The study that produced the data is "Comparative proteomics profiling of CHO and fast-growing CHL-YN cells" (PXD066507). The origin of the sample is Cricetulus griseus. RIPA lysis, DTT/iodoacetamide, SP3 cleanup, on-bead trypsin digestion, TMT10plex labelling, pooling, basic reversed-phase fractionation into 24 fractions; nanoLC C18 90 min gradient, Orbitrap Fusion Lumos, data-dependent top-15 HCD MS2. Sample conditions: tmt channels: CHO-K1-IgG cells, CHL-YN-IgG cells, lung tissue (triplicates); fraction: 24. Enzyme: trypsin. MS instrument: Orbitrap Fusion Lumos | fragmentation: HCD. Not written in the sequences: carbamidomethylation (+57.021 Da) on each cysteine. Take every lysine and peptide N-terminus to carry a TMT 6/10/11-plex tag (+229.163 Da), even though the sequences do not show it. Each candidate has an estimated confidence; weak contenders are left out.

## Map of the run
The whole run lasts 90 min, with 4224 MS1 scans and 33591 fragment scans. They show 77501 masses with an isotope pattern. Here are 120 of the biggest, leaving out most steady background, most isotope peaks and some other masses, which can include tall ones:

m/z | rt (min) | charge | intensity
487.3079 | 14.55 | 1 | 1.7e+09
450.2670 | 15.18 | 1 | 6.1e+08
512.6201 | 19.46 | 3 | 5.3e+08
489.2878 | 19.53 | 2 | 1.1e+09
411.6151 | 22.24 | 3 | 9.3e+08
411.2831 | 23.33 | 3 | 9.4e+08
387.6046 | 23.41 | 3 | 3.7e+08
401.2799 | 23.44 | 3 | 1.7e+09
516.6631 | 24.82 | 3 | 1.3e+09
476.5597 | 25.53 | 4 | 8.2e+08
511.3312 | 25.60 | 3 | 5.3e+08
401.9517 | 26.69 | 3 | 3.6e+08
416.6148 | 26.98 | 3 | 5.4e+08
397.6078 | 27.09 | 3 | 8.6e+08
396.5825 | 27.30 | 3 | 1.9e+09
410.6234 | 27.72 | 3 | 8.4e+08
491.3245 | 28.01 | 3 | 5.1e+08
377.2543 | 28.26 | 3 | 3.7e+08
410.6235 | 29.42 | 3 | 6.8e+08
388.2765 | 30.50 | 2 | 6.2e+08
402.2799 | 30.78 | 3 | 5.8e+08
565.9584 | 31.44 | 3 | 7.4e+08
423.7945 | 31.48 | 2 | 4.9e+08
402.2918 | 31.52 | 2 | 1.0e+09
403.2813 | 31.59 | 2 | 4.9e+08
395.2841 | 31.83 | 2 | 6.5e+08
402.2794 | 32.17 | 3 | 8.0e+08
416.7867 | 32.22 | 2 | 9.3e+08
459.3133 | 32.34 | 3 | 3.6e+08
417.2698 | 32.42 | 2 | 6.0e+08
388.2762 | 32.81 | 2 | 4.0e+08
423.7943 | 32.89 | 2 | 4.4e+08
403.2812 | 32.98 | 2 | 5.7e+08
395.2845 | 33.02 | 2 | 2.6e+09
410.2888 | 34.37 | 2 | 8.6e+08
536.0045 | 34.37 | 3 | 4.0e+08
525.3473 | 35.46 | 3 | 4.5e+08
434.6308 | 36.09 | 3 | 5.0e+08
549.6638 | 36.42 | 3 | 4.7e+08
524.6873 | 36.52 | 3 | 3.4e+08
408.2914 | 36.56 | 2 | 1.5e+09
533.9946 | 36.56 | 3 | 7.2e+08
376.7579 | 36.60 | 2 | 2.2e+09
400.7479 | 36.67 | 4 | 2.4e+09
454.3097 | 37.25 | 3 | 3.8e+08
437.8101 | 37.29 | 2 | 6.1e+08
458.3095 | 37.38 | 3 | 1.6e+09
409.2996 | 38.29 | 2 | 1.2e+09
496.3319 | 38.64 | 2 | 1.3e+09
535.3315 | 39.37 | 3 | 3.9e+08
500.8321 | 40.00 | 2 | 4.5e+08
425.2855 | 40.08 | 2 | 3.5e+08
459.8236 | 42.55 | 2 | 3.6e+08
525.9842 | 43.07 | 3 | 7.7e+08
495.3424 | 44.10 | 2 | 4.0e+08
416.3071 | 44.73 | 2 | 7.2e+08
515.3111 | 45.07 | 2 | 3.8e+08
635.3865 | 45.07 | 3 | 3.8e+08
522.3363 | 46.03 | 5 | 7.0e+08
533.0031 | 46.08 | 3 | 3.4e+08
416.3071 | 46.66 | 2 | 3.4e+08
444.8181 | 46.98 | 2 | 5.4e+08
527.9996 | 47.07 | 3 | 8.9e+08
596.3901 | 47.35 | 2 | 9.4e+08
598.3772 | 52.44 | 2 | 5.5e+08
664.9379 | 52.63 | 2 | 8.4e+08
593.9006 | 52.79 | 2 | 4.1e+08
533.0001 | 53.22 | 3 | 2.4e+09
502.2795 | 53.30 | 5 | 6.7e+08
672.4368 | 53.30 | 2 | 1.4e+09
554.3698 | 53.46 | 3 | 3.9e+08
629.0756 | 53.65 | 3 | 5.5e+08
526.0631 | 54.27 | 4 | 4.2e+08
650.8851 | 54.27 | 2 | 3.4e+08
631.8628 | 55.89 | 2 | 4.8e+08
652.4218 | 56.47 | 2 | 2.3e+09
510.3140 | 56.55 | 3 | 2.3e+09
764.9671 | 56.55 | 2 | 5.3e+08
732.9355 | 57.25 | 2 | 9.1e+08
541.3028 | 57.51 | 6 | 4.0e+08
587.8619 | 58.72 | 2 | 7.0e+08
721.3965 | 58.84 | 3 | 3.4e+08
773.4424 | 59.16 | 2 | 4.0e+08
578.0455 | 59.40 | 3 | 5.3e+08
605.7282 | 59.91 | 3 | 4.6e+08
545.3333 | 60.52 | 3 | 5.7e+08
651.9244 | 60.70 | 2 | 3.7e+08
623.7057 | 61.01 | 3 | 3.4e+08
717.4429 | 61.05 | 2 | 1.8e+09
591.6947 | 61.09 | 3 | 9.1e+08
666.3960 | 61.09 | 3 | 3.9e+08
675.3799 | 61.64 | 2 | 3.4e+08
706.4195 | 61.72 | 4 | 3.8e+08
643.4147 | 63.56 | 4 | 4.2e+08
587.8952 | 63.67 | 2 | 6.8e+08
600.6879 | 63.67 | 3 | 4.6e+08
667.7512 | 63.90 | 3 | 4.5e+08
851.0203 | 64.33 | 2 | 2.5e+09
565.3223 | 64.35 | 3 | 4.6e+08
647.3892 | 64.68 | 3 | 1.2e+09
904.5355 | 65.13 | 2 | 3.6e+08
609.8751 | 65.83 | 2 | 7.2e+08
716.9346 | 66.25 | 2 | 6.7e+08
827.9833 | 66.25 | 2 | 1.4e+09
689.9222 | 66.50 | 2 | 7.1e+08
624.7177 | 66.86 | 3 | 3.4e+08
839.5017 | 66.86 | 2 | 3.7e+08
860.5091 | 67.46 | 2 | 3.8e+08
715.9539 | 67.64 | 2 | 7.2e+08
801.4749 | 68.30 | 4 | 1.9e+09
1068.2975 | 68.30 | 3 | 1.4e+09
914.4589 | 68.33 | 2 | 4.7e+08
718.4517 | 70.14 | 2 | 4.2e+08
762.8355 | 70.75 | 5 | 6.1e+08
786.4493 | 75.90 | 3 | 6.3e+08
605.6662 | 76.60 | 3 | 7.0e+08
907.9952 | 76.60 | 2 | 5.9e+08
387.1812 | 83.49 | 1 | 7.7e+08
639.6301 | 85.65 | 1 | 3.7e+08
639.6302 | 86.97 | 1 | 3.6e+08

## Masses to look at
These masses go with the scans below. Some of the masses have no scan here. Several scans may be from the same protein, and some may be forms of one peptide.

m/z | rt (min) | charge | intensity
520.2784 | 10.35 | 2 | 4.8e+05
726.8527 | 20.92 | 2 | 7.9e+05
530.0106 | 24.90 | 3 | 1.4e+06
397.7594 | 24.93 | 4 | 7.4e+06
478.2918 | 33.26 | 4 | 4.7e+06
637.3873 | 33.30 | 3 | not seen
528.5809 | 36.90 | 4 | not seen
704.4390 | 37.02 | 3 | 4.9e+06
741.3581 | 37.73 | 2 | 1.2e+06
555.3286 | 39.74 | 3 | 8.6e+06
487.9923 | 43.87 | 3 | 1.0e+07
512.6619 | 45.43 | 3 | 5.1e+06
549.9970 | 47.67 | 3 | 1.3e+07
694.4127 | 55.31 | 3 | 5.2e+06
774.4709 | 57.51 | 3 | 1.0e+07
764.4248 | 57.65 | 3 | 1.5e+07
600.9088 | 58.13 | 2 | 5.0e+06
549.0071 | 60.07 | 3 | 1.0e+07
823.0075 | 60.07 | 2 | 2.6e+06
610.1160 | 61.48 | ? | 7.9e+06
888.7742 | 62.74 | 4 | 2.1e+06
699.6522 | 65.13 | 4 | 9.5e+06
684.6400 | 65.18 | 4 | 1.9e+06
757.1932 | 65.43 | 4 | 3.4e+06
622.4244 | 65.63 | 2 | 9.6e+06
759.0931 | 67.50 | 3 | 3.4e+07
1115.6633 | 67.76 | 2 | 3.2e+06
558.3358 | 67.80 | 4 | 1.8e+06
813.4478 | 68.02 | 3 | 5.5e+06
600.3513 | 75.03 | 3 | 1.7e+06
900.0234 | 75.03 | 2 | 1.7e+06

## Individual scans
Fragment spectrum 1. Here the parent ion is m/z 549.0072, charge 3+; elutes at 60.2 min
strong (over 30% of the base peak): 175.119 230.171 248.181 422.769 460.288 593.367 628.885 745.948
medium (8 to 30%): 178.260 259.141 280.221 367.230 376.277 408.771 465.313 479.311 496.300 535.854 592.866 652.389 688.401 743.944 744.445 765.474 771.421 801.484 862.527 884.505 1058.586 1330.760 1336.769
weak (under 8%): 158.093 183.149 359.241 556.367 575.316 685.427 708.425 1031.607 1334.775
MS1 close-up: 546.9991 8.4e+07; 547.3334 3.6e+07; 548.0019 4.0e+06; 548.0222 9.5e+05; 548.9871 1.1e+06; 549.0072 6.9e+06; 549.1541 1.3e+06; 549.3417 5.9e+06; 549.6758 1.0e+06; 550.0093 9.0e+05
Ranked matches:
1. KQELLDALTR, 0.99
Source protein: X-ray repair cross-complementing protein 6 (Xrcc6, A0A9J7FI19)
Assignments: b(6)++ at 593.367 | intact tag at 230.171 | y(4)+ at 460.288 | b(7)++ at 628.885 | b(3)++ at 422.769 | y(1)+ at 175.119 | b(4)++ at 479.311 | y(6)+ at 688.401 | y(7)+ at 801.484 | y(2)-NH3+ at 259.141 | y(9)+ at 1058.586 | b(5)++ at 535.854 | y(1)-NH3+ at 158.093 | y(5)+ at 575.316 | b(8)++ at 685.427

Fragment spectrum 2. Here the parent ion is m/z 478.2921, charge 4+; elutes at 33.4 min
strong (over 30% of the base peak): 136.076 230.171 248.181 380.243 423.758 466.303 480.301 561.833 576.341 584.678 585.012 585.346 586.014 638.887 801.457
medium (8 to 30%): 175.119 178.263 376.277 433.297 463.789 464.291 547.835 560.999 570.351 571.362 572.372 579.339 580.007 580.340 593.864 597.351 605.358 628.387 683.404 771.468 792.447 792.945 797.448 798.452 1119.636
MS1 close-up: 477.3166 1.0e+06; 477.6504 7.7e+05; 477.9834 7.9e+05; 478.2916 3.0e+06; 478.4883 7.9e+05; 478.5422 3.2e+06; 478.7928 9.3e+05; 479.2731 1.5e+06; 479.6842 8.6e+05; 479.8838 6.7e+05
Ranked matches:
1. GKDSLYAQGKR, 0.99
Source protein: 60S ribosomal protein L36a-like isoform X2 (Rpl36al, A0A9J7G205)
Assignments: intact tag at 230.171 | b(5)++ at 480.301 | b(3)++ at 380.243 | b(4)++ at 423.758 | b(6)++ at 561.833 | y(8)++ at 576.341 | Y immonium at 136.076 | y(1)+ at 175.119 | y(3)-NH3+ at 572.372 | b(7)++ at 597.351 | y(5)-NH3+ at 771.468

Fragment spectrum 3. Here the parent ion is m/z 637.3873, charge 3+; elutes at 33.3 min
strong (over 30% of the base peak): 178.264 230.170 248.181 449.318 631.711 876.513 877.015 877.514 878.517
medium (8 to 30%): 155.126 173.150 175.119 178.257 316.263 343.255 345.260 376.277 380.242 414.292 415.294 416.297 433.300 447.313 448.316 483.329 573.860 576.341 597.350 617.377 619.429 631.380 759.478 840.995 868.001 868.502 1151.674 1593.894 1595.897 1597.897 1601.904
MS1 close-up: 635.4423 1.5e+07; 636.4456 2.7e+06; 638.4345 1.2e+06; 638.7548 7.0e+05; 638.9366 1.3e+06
The same neutral mass as scan 2, at another charge and at about the same time. Shared peaks include that scan's b(3)++, b(7)++, y(1)+ and y(8)++.
Ranked matches:
1. GKDSLYAQGKR, 0.90
Source protein: 60S ribosomal protein L36a-like isoform X2 (Rpl36al, A0A9J7G205)
Assignments: intact tag at 230.170 | parent-NH3+++ at 631.711 | b(3)++ at 380.242 | b(3)+ at 759.478 | y(8)++ at 576.341 | y(8)+ at 1151.674 | y(1)+ at 175.119 | parent-H2O+++ at 631.380 | b(7)++ at 597.350

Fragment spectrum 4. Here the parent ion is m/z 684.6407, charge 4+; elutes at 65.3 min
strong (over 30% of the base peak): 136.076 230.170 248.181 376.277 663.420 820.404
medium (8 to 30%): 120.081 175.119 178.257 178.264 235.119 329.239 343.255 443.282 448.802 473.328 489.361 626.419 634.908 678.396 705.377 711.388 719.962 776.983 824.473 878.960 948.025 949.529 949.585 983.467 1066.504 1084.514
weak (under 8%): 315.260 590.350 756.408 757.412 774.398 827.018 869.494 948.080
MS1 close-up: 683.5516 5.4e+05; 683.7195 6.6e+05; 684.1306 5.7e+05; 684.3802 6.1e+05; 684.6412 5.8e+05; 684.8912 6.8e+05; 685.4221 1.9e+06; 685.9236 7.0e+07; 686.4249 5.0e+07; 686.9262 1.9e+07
Ranked matches:
1. VNFDDYTVNLGGLKDHIK, 0.99
Source protein: glutamine--fructose-6-phosphate transaminase (isomerizing) (LOC113839031, A0A9J7K3R0)
Assignments: intact tag at 230.170 | b(5)+ at 820.404 | y(1)+ at 376.277 | y(8)++ at 663.420 | Y immonium at 136.076 | y(10)++ at 776.983 | b(6)+ at 983.467 | F immonium at 120.081 | b(7)-H2O+ at 1066.504 | b(4)+ at 705.377 | y(3)+ at 626.419 | b(2)+ at 443.282 | y(9)++ at 719.962 | b(7)+ at 1084.514 | y(2)+ at 489.361 | y(7)++ at 634.908 | b(1)+ at 329.239 | b(3)+ at 590.350

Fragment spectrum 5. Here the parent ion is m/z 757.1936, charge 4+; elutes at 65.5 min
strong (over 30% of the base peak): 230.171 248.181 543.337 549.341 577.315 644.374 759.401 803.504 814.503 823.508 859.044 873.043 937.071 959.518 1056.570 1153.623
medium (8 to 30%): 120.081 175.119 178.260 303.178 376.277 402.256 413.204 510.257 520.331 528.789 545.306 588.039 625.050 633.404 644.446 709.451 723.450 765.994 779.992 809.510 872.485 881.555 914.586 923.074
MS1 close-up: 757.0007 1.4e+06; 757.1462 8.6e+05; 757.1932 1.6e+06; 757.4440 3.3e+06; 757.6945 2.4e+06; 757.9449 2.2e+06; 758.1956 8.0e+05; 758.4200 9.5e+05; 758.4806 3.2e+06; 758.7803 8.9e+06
Ranked matches:
1. KTDLRPIYISVQPPSLDVLEQR, 0.99
Source protein: Guanylate kinase (Guk1, A0A9J7JVU2)
Assignments: b(10)++ at 823.508 | y(10)+ at 1153.623 | y(9)+ at 1056.570 | b(3)+ at 803.504 | y(5)+ at 644.374 | b(12)++ at 937.071 | intact tag at 230.171 | y(10)++ at 577.315 | b(10)+++ at 549.341 | y(8)+ at 959.518 | b(10)-H2O++ at 814.503 | b(11)++ at 873.043 | y(6)+ at 759.401 | y(2)+ at 303.178 | b(8)++ at 723.450 | y(7)+ at 872.485 | b(9)++ at 779.992 | b(3)++ at 402.256 | y(1)+ at 175.119 | b(12)+++ at 625.050 | b(7)-NH3++ at 633.404 | y(9)++ at 528.789 | y(4)+ at 545.306 | internal PPSLD at 510.257 | internal PSLD at 413.204 | b(9)+++ at 520.331

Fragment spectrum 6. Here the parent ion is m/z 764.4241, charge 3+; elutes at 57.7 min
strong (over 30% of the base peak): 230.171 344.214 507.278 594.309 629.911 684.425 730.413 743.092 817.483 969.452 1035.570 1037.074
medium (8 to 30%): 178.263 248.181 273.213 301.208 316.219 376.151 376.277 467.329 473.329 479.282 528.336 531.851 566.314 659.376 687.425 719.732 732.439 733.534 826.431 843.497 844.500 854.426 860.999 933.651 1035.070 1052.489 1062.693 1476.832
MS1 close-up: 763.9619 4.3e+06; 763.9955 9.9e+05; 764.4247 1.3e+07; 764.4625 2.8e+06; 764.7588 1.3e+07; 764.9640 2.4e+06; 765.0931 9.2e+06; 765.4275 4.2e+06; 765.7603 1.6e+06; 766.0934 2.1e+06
Ranked matches:
1. NYSPYDM(+15.99)LESIKK, 0.99
Source protein: Annexin (Anxa2, A0A8C2QG32)
Assignments: parent-CH4SO+++ at 743.092 | intact tag at 230.171 | b(3)+ at 594.309 | b(6)+ at 969.452 | b(1)+ at 344.214 | b(2)+ at 507.278 | y(1)+ at 376.277 | y(4)+ at 933.651 | y(4)++ at 467.329 | a(2)+ at 479.282 | y(2)+ at 733.534 | y(5)+ at 1062.693 | internal PYD at 376.151 | a(3)+ at 566.314 | a(1)+ at 316.219 | a(5)+ at 826.431 | b(7)-CH4SO+ at 1052.489 | internal ESIK at 687.425 | b(5)+ at 854.426 | y(5)++ at 531.851
Likely co-fragmented peptide: ALNMAIPGGPK (2+), giving y(2)+ at 473.329 | b(3)+ at 528.336 | b(4)+ at 659.376 | y(5)+ at 684.425 | b(5)+ at 730.413 | b(6)+ at 843.497

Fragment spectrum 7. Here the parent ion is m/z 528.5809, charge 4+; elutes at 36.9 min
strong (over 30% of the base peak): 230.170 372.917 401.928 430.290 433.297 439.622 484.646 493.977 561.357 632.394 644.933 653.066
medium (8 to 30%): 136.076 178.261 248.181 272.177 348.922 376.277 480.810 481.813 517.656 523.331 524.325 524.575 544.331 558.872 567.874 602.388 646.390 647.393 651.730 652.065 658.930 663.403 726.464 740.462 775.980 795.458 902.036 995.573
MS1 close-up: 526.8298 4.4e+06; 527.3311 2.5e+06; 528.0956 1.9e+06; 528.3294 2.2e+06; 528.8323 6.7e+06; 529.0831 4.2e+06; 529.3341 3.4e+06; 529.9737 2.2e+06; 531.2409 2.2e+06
Ranked matches:
1. KGKDSLYAQGK, 0.99
Source protein: 60S ribosomal protein L36a-like isoform X2 (Rpl36al, A0A9J7G205)
Assignments: b(4)+++ at 372.917 | y(2)+ at 433.297 | y(4)+ at 632.394 | b(7)+++ at 493.977 | y(3)+ at 561.357 | intact tag at 230.170 | b(6)+++ at 439.622 | b(5)+++ at 401.928 | b(6)++ at 658.930 | b(4)++ at 558.872 | y(3)-NH3+ at 544.331 | b(7)++ at 740.462 | b(5)++ at 602.388 | y(1)+ at 376.277 | y(5)+ at 795.458 | b(8)+++ at 517.656 | parent-NH3++++ at 524.325 | Y immonium at 136.076 | y(7)+ at 995.573 | parent-NH3++++ M+1 at 524.575 | b(8)++ at 775.980

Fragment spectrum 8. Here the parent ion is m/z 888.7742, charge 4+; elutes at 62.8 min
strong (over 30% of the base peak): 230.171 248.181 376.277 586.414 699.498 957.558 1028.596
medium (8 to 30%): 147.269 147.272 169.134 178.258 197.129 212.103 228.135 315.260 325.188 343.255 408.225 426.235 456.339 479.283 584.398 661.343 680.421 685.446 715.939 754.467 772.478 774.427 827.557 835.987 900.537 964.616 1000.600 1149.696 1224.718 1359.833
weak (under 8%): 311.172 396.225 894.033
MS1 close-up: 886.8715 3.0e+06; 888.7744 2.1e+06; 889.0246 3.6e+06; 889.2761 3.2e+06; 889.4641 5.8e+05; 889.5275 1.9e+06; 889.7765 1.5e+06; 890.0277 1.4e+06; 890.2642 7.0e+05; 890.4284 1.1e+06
Ranked matches:
1. IIQTSQGAPVQTVTIVQQAPLGQHQLPIK, 0.99
Source protein: Forkhead box protein K2 (Foxk2, A0A9J7GAX0)
Assignments: b(8)+ at 1028.596 | y(3)+ at 586.414 | intact tag at 230.171 | b(7)+ at 957.558 | y(1)+ at 376.277 | y(4)+ at 699.498 | b(3)+ at 584.398 | internal PVQ at 325.188 | internal PV-CO at 169.134 | b(1)+ at 343.255 | y(16)++ at 1000.600 | b(2)+ at 456.339 | y(10)+ at 1359.833 | y(10)++ at 680.421 | b(4)+ at 685.446 | y(6)+ at 964.616 | internal PV at 197.129 | b(6)+ at 900.537 | y(5)+ at 827.557 | b(5)+ at 772.478 | b(10)+ at 1224.718 | internal PLGQHQ at 661.343 | internal VQ at 228.135 | y(11)++ at 715.939 | a(1)+ at 315.260 | internal PVQT at 426.235 | b(5)-H2O+ at 754.467 | y(8)+ at 1149.696 | internal APVQ at 396.225

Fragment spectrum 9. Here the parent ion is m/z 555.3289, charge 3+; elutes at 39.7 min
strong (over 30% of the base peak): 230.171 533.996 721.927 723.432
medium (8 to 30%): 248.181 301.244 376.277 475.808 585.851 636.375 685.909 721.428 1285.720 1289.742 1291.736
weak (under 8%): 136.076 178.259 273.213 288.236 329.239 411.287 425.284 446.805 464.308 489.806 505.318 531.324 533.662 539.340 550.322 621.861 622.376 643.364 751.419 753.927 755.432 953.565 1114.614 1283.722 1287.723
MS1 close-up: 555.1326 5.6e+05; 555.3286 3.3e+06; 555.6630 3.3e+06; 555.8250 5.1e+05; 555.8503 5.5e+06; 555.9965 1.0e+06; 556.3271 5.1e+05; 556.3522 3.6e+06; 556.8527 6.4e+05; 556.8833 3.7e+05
Ranked matches:
1. VYKEM(+15.99)YK, 0.90
Source protein: Annexin (Anxa2, A0A8C2QG32)
Assignments: parent-CH4SO+++ at 533.996 | intact tag at 230.171 | a(1)+ at 301.244 | y(1)+ at 376.277 | b(1)+ at 329.239 | y(3)-CH4SO+ at 622.376 | y(2)+ at 539.340 | b(4)++ at 489.806 | y(4)-CH4SO+ at 751.419 | Y immonium at 136.076 | b(3)++ at 425.284 | a(2)+ at 464.308

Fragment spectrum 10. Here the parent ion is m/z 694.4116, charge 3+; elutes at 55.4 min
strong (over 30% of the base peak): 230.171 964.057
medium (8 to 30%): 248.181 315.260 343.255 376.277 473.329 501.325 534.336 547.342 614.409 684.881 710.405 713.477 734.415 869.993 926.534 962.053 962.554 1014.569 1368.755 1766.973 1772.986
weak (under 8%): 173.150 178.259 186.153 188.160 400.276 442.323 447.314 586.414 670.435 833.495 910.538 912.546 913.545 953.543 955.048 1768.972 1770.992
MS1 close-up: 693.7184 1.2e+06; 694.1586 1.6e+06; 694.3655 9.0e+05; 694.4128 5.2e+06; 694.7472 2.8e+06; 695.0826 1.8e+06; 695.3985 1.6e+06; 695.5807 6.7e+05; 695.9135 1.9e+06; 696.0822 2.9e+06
Ranked matches:
1. LGTLVGEDKYGNK, 0.99
Source protein: NADH dehydrogenase [ubiquinone] 1 alpha subcomplex subunit 12 (Ndufa12, A0A8C2N3G4)
Assignments: intact tag at 230.171 | y(5)++ at 534.336 | y(1)+ at 376.277 | b(8)+ at 1014.569 | b(1)+ at 343.255 | b(4)+ at 614.409 | y(3)+ at 547.342 | b(3)+ at 501.325 | a(1)+ at 315.260 | y(4)+ at 710.405 | y(12)++ at 869.993 | b(5)+ at 713.477 | y(8)+ at 1368.755 | a(3)+ at 473.329 | y(8)++ at 684.881 | y(9)++ at 734.415 | b(2)+ at 400.276 | a(4)+ at 586.414

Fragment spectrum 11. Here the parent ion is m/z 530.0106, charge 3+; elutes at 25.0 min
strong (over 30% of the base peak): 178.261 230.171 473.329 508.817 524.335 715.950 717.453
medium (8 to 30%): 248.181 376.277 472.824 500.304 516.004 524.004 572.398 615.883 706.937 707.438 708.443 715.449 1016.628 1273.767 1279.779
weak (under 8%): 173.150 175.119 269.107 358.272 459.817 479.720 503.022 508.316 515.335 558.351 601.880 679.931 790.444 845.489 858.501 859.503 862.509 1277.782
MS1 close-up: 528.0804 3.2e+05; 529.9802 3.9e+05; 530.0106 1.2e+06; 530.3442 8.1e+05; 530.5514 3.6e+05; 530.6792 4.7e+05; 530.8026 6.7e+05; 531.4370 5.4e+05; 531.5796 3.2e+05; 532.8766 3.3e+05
Ranked matches:
1. RKGTDVPK, 0.98
Source protein: Annexin (Anxa2, A0A8C2QG32)
Assignments: b(5)++ at 508.817 | parent-NH3+++ at 524.335 | intact tag at 230.171 | y(2)+ at 473.329 | y(3)+ at 572.398 | y(1)+ at 376.277 | b(5)-NH3++ at 500.304 | parent-H2O+++ at 524.004 | b(5)+ at 1016.628 | b(6)++ at 558.351 | y(7)++ at 601.880 | y(6)+ at 845.489

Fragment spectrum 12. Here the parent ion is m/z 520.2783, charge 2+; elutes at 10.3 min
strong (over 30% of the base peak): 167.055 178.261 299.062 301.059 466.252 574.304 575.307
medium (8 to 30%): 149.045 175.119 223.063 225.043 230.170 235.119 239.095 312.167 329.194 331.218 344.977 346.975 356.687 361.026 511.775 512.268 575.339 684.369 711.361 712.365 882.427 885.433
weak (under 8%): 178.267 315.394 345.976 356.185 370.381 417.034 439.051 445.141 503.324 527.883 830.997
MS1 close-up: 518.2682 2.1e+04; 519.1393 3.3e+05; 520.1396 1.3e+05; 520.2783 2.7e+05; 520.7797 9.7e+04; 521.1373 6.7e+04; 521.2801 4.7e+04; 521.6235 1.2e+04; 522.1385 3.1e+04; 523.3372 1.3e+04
Ranked matches:
1. TAGDHPGR, 0.90
Source protein: glutamine--fructose-6-phosphate transaminase (isomerizing) (LOC113839031, A0A9J7K3R0)
Assignments: y(4)+ at 466.252 | b(4)+ at 574.304 | intact tag at 230.170 | y(1)+ at 175.119 | y(3)+ at 329.194 | y(3)-NH3+ at 312.167 | b(1)+ at 331.218 | b(5)+ at 711.361 | b(5)++ at 356.185

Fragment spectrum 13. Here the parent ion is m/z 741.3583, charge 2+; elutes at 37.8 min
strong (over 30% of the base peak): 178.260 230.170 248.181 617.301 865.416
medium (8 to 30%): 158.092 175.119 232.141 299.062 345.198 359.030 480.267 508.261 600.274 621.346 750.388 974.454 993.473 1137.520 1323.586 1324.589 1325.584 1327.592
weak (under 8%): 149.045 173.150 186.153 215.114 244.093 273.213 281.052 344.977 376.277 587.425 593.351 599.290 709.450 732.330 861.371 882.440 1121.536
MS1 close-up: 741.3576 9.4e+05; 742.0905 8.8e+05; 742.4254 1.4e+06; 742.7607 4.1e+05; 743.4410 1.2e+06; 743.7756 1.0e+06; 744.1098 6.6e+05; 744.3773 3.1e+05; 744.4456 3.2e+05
Ranked matches:
1. DYLEDQQEGR, 0.99
Source protein: Squalene synthase (Fdft1, G3H0L7)
Assignments: intact tag at 230.170 | y(5)+ at 617.301 | b(5)+ at 865.416 | b(1)+ at 345.198 | y(9)+ at 1137.520 | y(2)+ at 232.141 | b(3)+ at 621.346 | b(2)+ at 508.261 | b(4)+ at 750.388 | y(1)+ at 175.119 | b(6)+ at 993.473 | a(2)+ at 480.267 | y(8)+ at 974.454 | y(5)-NH3+ at 600.274 | y(1)-NH3+ at 158.092 | y(6)+ at 732.330 | y(5)-H2O+ at 599.290 | a(3)+ at 593.351 | y(2)-NH3+ at 215.114 | internal DQ at 244.093 | b(7)+ at 1121.536 | y(7)+ at 861.371

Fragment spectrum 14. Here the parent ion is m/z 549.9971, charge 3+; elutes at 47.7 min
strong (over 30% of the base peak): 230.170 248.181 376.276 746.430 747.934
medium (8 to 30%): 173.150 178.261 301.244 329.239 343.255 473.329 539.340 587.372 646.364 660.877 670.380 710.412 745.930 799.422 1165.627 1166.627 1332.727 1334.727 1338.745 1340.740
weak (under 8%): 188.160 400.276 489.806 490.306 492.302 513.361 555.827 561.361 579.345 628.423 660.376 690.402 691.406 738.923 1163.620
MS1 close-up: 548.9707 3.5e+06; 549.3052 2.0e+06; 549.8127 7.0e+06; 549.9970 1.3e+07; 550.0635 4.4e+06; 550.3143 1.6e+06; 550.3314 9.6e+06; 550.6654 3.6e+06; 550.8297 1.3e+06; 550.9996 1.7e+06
Against scan 9, this peptide measures about 16.00 Da lighter. Recurring here: that scan's b(1)+, b(4)++, y(1)+ and y(2)+.
Ranked matches:
1. VYKEMYK, 0.99
Source protein: Annexin (Anxa2, A0A8C2QG32)
Assignments: intact tag at 230.170 | y(1)+ at 376.276 | b(1)+ at 329.239 | a(1)+ at 301.244 | y(2)+ at 539.340 | y(3)+ at 670.380 | y(4)+ at 799.422 | b(4)++ M+1 at 490.306 | b(2)+ at 492.302 | b(4)++ at 489.806 | y(6)++ at 660.376

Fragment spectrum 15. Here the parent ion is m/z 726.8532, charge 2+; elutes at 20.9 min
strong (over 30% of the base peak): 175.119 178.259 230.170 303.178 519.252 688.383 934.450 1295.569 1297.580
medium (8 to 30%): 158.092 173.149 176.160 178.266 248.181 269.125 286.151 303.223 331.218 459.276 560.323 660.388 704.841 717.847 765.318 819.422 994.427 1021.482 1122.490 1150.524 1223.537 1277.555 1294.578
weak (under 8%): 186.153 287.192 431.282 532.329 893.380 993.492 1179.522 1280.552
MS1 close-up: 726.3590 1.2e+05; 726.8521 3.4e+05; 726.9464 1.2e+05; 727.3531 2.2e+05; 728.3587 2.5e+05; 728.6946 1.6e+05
Ranked matches:
1. TQTQMDSEQR, 0.99
Source protein: Membrane-associated phosphatidylinositol transfer protein 2 isoform 1 (H671_4g11594, A0A061I8K7)
Assignments: y(4)+ at 519.252 | intact tag at 230.170 | b(6)+ at 934.450 | y(2)+ at 303.178 | y(1)+ at 175.119 | b(4)+ at 688.383 | b(2)+ at 459.276 | b(1)+ at 331.218 | y(2)-NH3+ at 286.151 | b(3)+ at 560.323 | y(8)+ at 994.427 | b(5)+ at 819.422 | y(9)+ at 1122.490 | b(8)+ at 1150.524 | a(1)+ at 303.223 | parent-H2O++ at 717.847 | a(4)+ at 660.388 | b(7)+ at 1021.482 | y(6)+ at 765.318 | y(1)-NH3+ at 158.092 | a(2)+ at 431.282 | a(3)+ at 532.329 | a(7)+ at 993.492 | y(7)+ at 893.380

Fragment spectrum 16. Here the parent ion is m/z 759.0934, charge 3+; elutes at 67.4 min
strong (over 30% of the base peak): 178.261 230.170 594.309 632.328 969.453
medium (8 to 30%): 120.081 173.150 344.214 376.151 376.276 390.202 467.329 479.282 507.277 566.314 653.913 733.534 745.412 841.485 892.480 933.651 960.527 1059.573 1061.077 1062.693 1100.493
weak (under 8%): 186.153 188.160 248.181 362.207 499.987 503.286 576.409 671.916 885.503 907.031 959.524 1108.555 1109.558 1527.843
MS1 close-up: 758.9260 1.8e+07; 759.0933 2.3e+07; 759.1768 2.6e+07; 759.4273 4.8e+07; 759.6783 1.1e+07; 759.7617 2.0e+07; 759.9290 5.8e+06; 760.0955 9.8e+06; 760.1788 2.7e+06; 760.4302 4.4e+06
Compared with scan 6, this peptide measures about 15.99 Da lighter. The peaks in common include that scan's b(2)+, b(3)+, b(6)+, y(1)+, y(2)+, y(4)+, y(4)++ and y(5)+.
Ranked matches:
1. NYSPYDMLESIKK, 0.99
Source protein: Annexin (Anxa2, A0A8C2QG32)
Assignments: intact tag at 230.170 | b(6)+ at 969.453 | b(3)+ at 594.309 | y(1)+ at 376.276 | b(1)+ at 344.214 | b(2)+ at 507.277 | y(2)+ at 733.534 | internal PYD at 376.151 | y(10)++ at 841.485 | y(7)++ at 653.913 | a(2)+ at 479.282 | b(7)+ at 1100.493 | y(4)+ at 933.651 | y(4)++ at 467.329 | y(5)+ at 1062.693 | a(3)+ at 566.314

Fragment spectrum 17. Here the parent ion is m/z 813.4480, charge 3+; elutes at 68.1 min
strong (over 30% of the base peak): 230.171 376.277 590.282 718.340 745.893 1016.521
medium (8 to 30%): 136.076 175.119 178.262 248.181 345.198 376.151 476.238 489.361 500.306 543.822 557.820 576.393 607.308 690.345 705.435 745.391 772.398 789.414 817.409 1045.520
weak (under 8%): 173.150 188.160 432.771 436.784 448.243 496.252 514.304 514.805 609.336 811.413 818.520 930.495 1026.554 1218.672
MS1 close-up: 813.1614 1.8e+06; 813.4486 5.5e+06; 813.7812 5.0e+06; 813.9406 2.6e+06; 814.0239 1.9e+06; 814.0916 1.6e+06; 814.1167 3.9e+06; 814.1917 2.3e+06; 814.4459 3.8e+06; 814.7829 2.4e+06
Ranked matches:
1. YKNYSPYDMLESIK, 0.99
Source protein: Annexin (Anxa2, A0A8C2QG32)
Assignments: intact tag at 230.171 | b(8)++ M+1 at 745.893 | y(1)+ at 376.277 | b(8)++ at 745.391 | y(3)+ at 576.393 | y(4)+ at 705.435 | b(5)++ at 557.820 | Y immonium at 136.076 | internal PYD at 376.151 | y(2)+ at 489.361 | b(3)++ at 432.771 | b(4)++ M+1 at 514.805 | b(4)++ at 514.304 | y(5)+ at 818.520
Likely co-fragmented peptide: DMNQVLDAYENKKPFYLYTGR (4+), giving y(1)+ at 175.119 | b(2)+ at 476.238 | y(4)+ at 496.252 | b(3)+ at 590.282 | y(5)+ at 609.336 | b(4)+ at 718.340 | y(6)+ at 772.398 | b(5)+ at 817.409 | b(6)+ at 930.495 | y(8)+ at 1016.521 | b(7)+ at 1045.520

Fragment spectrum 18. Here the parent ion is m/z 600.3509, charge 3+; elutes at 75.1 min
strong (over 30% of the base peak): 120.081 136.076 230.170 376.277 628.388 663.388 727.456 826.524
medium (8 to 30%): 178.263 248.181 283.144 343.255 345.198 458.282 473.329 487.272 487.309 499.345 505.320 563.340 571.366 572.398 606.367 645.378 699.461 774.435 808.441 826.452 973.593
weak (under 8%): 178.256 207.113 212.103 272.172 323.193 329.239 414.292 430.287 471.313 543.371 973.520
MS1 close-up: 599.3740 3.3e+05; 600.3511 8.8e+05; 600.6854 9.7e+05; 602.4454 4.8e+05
Ranked matches:
1. DLLGVVFYGTEK, 0.99
Source protein: X-ray repair cross-complementing protein 6 (Xrcc6, A0A9J7FI19)
Assignments: b(5)+ at 727.456 | b(4)+ at 628.388 | intact tag at 230.170 | b(6)+ at 826.524 | F immonium at 120.081 | y(4)+ at 663.388 | y(1)+ at 376.277 | Y immonium at 136.076 | a(5)+ at 699.461 | y(2)-H2O+ at 487.309 | y(5)+ at 826.452 | y(2)+ at 505.320 | b(3)+ at 571.366 | y(3)+ at 606.367 | y(4)-H2O+ at 645.378 | b(2)+ at 458.282 | b(7)+ at 973.593 | y(5)-H2O+ at 808.441 | b(1)+ at 345.198 | y(6)+ at 973.520 | y(4)-H2O++ at 323.193 | a(3)+ at 543.371 | a(2)+ at 430.287

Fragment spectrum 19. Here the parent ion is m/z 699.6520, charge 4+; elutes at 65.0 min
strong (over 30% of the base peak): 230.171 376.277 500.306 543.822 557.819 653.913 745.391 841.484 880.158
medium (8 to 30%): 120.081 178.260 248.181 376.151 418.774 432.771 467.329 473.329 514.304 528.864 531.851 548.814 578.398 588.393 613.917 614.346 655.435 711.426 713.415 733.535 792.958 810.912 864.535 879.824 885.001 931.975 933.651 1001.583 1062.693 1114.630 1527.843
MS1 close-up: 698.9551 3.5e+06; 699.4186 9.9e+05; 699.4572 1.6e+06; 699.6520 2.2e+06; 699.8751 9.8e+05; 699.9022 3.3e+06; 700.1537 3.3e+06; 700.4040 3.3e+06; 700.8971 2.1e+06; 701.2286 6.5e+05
Against scan 17, this peptide measures about 357.26 Da heavier. Recurring here: scan 17's b(3)++, b(4)++, b(5)++, b(8)++ and y(1)+. Moved by the same mass: scan 17's y(3)+ to 933.651 (y(4)+ here), y(4)+ to 1062.693 (y(5)+ here).
Ranked matches:
1. YKNYSPYDMLESIKK, 0.99
Source protein: Annexin (Anxa2, A0A8C2QG32)
Assignments: intact tag at 230.171 | b(8)++ at 745.391 | b(5)++ at 557.819 | y(1)+ at 376.277 | y(10)++ at 841.484 | y(7)++ at 653.913 | b(4)++ at 514.304 | y(4)++ at 467.329 | b(9)++ at 810.912 | b(3)++ at 432.771 | internal PYD at 376.151 | y(8)++ at 711.426 | y(4)+ at 933.651 | y(2)+ at 733.535 | y(5)+ at 1062.693 | b(5)+ at 1114.630 | y(5)++ at 531.851 | y(11)++ at 885.001 | y(9)++ at 792.958 | b(11)++ at 931.975 | b(5)-H2O++ at 548.814 | y(6)++ at 588.393 | b(3)+ at 864.535

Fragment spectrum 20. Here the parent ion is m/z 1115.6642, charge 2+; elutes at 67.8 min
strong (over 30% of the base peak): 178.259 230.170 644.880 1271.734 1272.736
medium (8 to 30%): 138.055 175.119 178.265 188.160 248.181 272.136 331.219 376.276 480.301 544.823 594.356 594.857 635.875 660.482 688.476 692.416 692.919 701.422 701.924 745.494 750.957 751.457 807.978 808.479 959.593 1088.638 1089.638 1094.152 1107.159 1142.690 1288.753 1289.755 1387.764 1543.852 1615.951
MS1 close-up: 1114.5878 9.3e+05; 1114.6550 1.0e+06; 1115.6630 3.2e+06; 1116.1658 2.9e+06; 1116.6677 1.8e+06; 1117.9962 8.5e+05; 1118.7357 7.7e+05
Ranked matches:
1. TKGVDEVTIVNILTNR, 0.99
Source protein: Annexin (Anxa2, A0A8C2QG32)
Assignments: intact tag at 230.170 | y(11)+ M+1 at 1272.736 | y(11)+ at 1271.734 | b(8)++ at 644.880 | b(5)+ at 959.593 | b(11)++ M+1 at 808.479 | b(10)++ M+1 at 751.457 | b(8)-H2O++ at 635.875 | y(1)+ at 175.119 | parent-NH3++ at 1107.159 | b(11)++ at 807.978 | b(10)++ at 750.957 | b(8)+ M+1 at 1289.755 | b(9)++ at 701.422 | y(10)+ at 1142.690 | b(9)-H2O++ M+1 at 692.919 | b(6)+ M+1 at 1089.638 | b(2)+ at 688.476 | b(3)+ at 745.494 | b(6)+ at 1088.638 | a(2)+ at 660.482 | b(9)-H2O++ at 692.416 | b(8)+ at 1288.753 | y(2)-NH3+ at 272.136 | b(1)+ at 331.219

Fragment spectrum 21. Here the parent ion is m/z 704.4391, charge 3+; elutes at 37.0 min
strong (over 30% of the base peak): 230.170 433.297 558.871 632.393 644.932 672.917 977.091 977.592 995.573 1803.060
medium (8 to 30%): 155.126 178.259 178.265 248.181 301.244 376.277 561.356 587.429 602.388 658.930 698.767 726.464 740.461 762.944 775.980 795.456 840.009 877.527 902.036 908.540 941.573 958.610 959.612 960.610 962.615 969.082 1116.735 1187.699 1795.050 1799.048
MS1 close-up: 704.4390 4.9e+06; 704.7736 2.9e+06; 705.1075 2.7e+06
The same neutral mass as scan 7, at another charge and at about the same time. The peaks in common include that scan's b(7)++, b(8)++, y(1)+, y(2)+, y(3)+, y(4)+, y(5)+ and y(7)+.
Ranked matches:
1. KGKDSLYAQGK, 0.99
Source protein: 60S ribosomal protein L36a-like isoform X2 (Rpl36al, A0A9J7G205)
Assignments: intact tag at 230.170 | b(4)++ at 558.871 | y(7)+ at 995.573 | y(2)+ at 433.297 | y(4)+ at 632.393 | y(5)+ at 795.456 | y(3)+ at 561.356 | b(7)++ at 740.461 | b(1)+ at 587.429 | b(5)++ at 602.388 | b(6)++ at 658.930 | b(9)++ at 840.009 | y(1)+ at 376.277 | b(4)+ at 1116.735 | b(8)++ at 775.980 | y(10)++ at 762.944 | parent-NH3+++ at 698.767 | y(6)+ at 908.540

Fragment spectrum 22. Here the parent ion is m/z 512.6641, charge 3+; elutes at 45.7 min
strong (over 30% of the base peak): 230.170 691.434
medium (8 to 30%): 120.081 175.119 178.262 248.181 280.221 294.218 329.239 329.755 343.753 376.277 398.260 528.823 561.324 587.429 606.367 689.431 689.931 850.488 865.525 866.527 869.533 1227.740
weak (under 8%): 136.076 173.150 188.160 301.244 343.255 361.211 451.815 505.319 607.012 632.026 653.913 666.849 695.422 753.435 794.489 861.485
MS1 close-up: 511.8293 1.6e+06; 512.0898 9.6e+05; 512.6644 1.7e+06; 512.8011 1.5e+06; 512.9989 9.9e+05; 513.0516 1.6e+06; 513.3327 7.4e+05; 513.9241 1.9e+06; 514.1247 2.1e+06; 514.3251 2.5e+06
Ranked matches:
1. KVPFTEK, 0.99
Source protein: X-ray repair cross-complementing protein 6 (Xrcc6, A0A9J7FI19)
Assignments: intact tag at 230.170 | y(5)+ at 850.488 | y(1)+ at 376.277 | b(1)++ at 294.218 | b(2)++ at 343.753 | F immonium at 120.081 | y(3)+ at 606.367 | b(1)+ at 587.429 | y(2)+ at 505.319 | y(4)+ at 753.435

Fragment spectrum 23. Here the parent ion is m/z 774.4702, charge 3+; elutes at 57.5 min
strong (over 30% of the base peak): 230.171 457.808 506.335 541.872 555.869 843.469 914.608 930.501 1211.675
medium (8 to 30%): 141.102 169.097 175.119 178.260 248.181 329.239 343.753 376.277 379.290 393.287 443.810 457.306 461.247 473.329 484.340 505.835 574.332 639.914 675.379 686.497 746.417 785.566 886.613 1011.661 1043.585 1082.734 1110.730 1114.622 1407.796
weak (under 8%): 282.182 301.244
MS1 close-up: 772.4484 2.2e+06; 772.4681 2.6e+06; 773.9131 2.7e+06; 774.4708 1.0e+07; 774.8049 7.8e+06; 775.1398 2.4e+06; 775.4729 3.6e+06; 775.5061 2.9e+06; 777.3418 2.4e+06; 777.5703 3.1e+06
Ranked matches:
1. VKVEPVPAISPATLGAASR, 0.99
Source protein: Forkhead box protein K2 (Foxk2, A0A9J7GAX0)
Assignments: b(4)++ at 457.808 | y(13)+ at 1211.675 | b(5)++ at 506.335 | intact tag at 230.171 | y(9)+ at 843.469 | b(6)++ at 555.869 | y(10)+ at 930.501 | b(4)+ at 914.608 | a(6)+ at 1082.734 | internal PA at 169.097 | y(11)+ at 1043.585 | b(8)++ at 639.914 | y(15)+ at 1407.796 | b(6)+ at 1110.730 | y(12)+ at 1114.622 | b(2)+ at 686.497 | b(3)++ at 393.287 | b(2)++ at 343.753 | b(3)+ at 785.566 | internal PA-CO at 141.102 | y(5)+ at 461.247 | y(8)+ at 746.417 | y(7)+ at 675.379 | b(5)+ at 1011.661 | y(1)+ at 175.119 | a(4)+ at 886.613 | y(6)+ at 574.332 | b(1)+ at 329.239 | internal PAI at 282.182 | a(1)+ at 301.244

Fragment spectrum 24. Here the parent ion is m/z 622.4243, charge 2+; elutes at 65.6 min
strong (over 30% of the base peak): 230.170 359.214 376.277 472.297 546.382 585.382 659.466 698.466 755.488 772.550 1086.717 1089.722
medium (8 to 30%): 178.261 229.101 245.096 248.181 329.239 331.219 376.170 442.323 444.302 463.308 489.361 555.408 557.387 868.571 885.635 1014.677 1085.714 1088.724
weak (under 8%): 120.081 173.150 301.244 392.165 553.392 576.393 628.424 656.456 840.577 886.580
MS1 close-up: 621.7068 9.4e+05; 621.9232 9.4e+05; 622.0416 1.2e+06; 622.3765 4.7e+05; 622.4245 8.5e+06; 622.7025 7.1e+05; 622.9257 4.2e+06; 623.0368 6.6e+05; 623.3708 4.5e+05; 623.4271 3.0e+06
Ranked matches:
1. EILLGLK, 0.99
Source protein: glutamine--fructose-6-phosphate transaminase (isomerizing) (LOC113839031, A0A9J7K3R0)
Assignments: intact tag at 230.170 | b(1)+ at 359.214 | b(3)+ at 585.382 | y(3)+ at 546.382 | b(2)+ at 472.297 | y(1)+ at 376.277 | y(4)+ at 659.466 | y(5)+ at 772.550 | b(5)+ at 755.488 | b(4)+ at 698.466 | y(6)+ at 885.635 | a(1)+ at 331.219 | a(2)+ at 444.302 | y(2)+ at 489.361 | b(6)+ at 868.571 | a(3)+ at 557.387 | a(6)+ at 840.577

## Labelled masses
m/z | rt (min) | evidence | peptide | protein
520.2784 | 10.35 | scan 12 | TAGDHPGR | glutamine--fructose-6-phosphate transaminase (isomerizing) (A0A9J7K3R0)
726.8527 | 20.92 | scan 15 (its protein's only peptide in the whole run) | TQTQMDSEQR | Membrane-associated phosphatidylinositol transfer protein 2 isoform 1 (A0A061I8K7) (rests on one peptide)
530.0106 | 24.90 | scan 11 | RKGTDVPK | Anxa2
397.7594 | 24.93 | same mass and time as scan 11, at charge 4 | RKGTDVPK | Anxa2
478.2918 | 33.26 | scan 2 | GKDSLYAQGKR | Rpl36al
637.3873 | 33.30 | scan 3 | GKDSLYAQGKR | Rpl36al
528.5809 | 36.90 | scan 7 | KGKDSLYAQGK | Rpl36al
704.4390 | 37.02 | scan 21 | KGKDSLYAQGK | Rpl36al
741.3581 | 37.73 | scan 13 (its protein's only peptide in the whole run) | DYLEDQQEGR | Fdft1 (rests on one peptide)
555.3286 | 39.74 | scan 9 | VYKEM(+15.99)YK | Anxa2
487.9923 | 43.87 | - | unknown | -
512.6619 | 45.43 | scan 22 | KVPFTEK | Xrcc6
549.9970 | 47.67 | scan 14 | VYKEMYK | Anxa2
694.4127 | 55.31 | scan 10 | LGTLVGEDKYGNK | Ndufa12
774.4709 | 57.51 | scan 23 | VKVEPVPAISPATLGAASR | Foxk2
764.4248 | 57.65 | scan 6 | NYSPYDM(+15.99)LESIKK | Anxa2
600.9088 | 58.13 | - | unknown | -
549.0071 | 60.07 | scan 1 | KQELLDALTR | Xrcc6
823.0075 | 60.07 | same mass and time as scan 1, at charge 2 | KQELLDALTR | Xrcc6
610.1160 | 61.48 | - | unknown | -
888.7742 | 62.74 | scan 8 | IIQTSQGAPVQTVTIVQQAPLGQHQLPIK | Foxk2
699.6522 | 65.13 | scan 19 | YKNYSPYDMLESIKK | Anxa2
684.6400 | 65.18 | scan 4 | VNFDDYTVNLGGLKDHIK | glutamine--fructose-6-phosphate transaminase (isomerizing) (A0A9J7K3R0)
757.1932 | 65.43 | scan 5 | KTDLRPIYISVQPPSLDVLEQR | Guk1
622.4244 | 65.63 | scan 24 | EILLGLK | glutamine--fructose-6-phosphate transaminase (isomerizing) (A0A9J7K3R0)
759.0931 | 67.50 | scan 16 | NYSPYDMLESIKK | Anxa2
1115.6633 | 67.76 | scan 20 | TKGVDEVTIVNILTNR | Anxa2
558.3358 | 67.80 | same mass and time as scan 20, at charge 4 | TKGVDEVTIVNILTNR | Anxa2
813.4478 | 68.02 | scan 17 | YKNYSPYDMLESIK | Anxa2
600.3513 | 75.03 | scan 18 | DLLGVVFYGTEK | Xrcc6
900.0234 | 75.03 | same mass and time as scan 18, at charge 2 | DLLGVVFYGTEK | Xrcc6

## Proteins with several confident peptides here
- Scans 1, 18 and 22: 3 peptides of X-ray repair cross-complementing protein 6 (Xrcc6, A0A9J7FI19). These scans cover residues 79-90, 443-449 and 594-603 of its 608 residues.
- Scans 2, 3, 7 and 21: 2 peptides of 60S ribosomal protein L36a-like isoform X2 (Rpl36al, A0A9J7G205). These scans cover residues 176-187 of its 254 residues.
- Scans 4, 12 and 24: 3 peptides of glutamine--fructose-6-phosphate transaminase (isomerizing) (LOC113839031, A0A9J7K3R0). These scans cover residues 263-270, 310-327 and 471-477 of its 647 residues.
- Scans 6, 9, 11, 14, 16, 17, 19 and 20: 6 peptides of Annexin (Anxa2, A0A8C2QG32). These scans cover residues 48-63, 146-152, 205-212 and 232-246 of its 339 residues.
- Scans 8 and 23: 2 peptides of Forkhead box protein K2 (Foxk2, A0A9J7GAX0). These scans cover residues 678-725 of its 812 residues.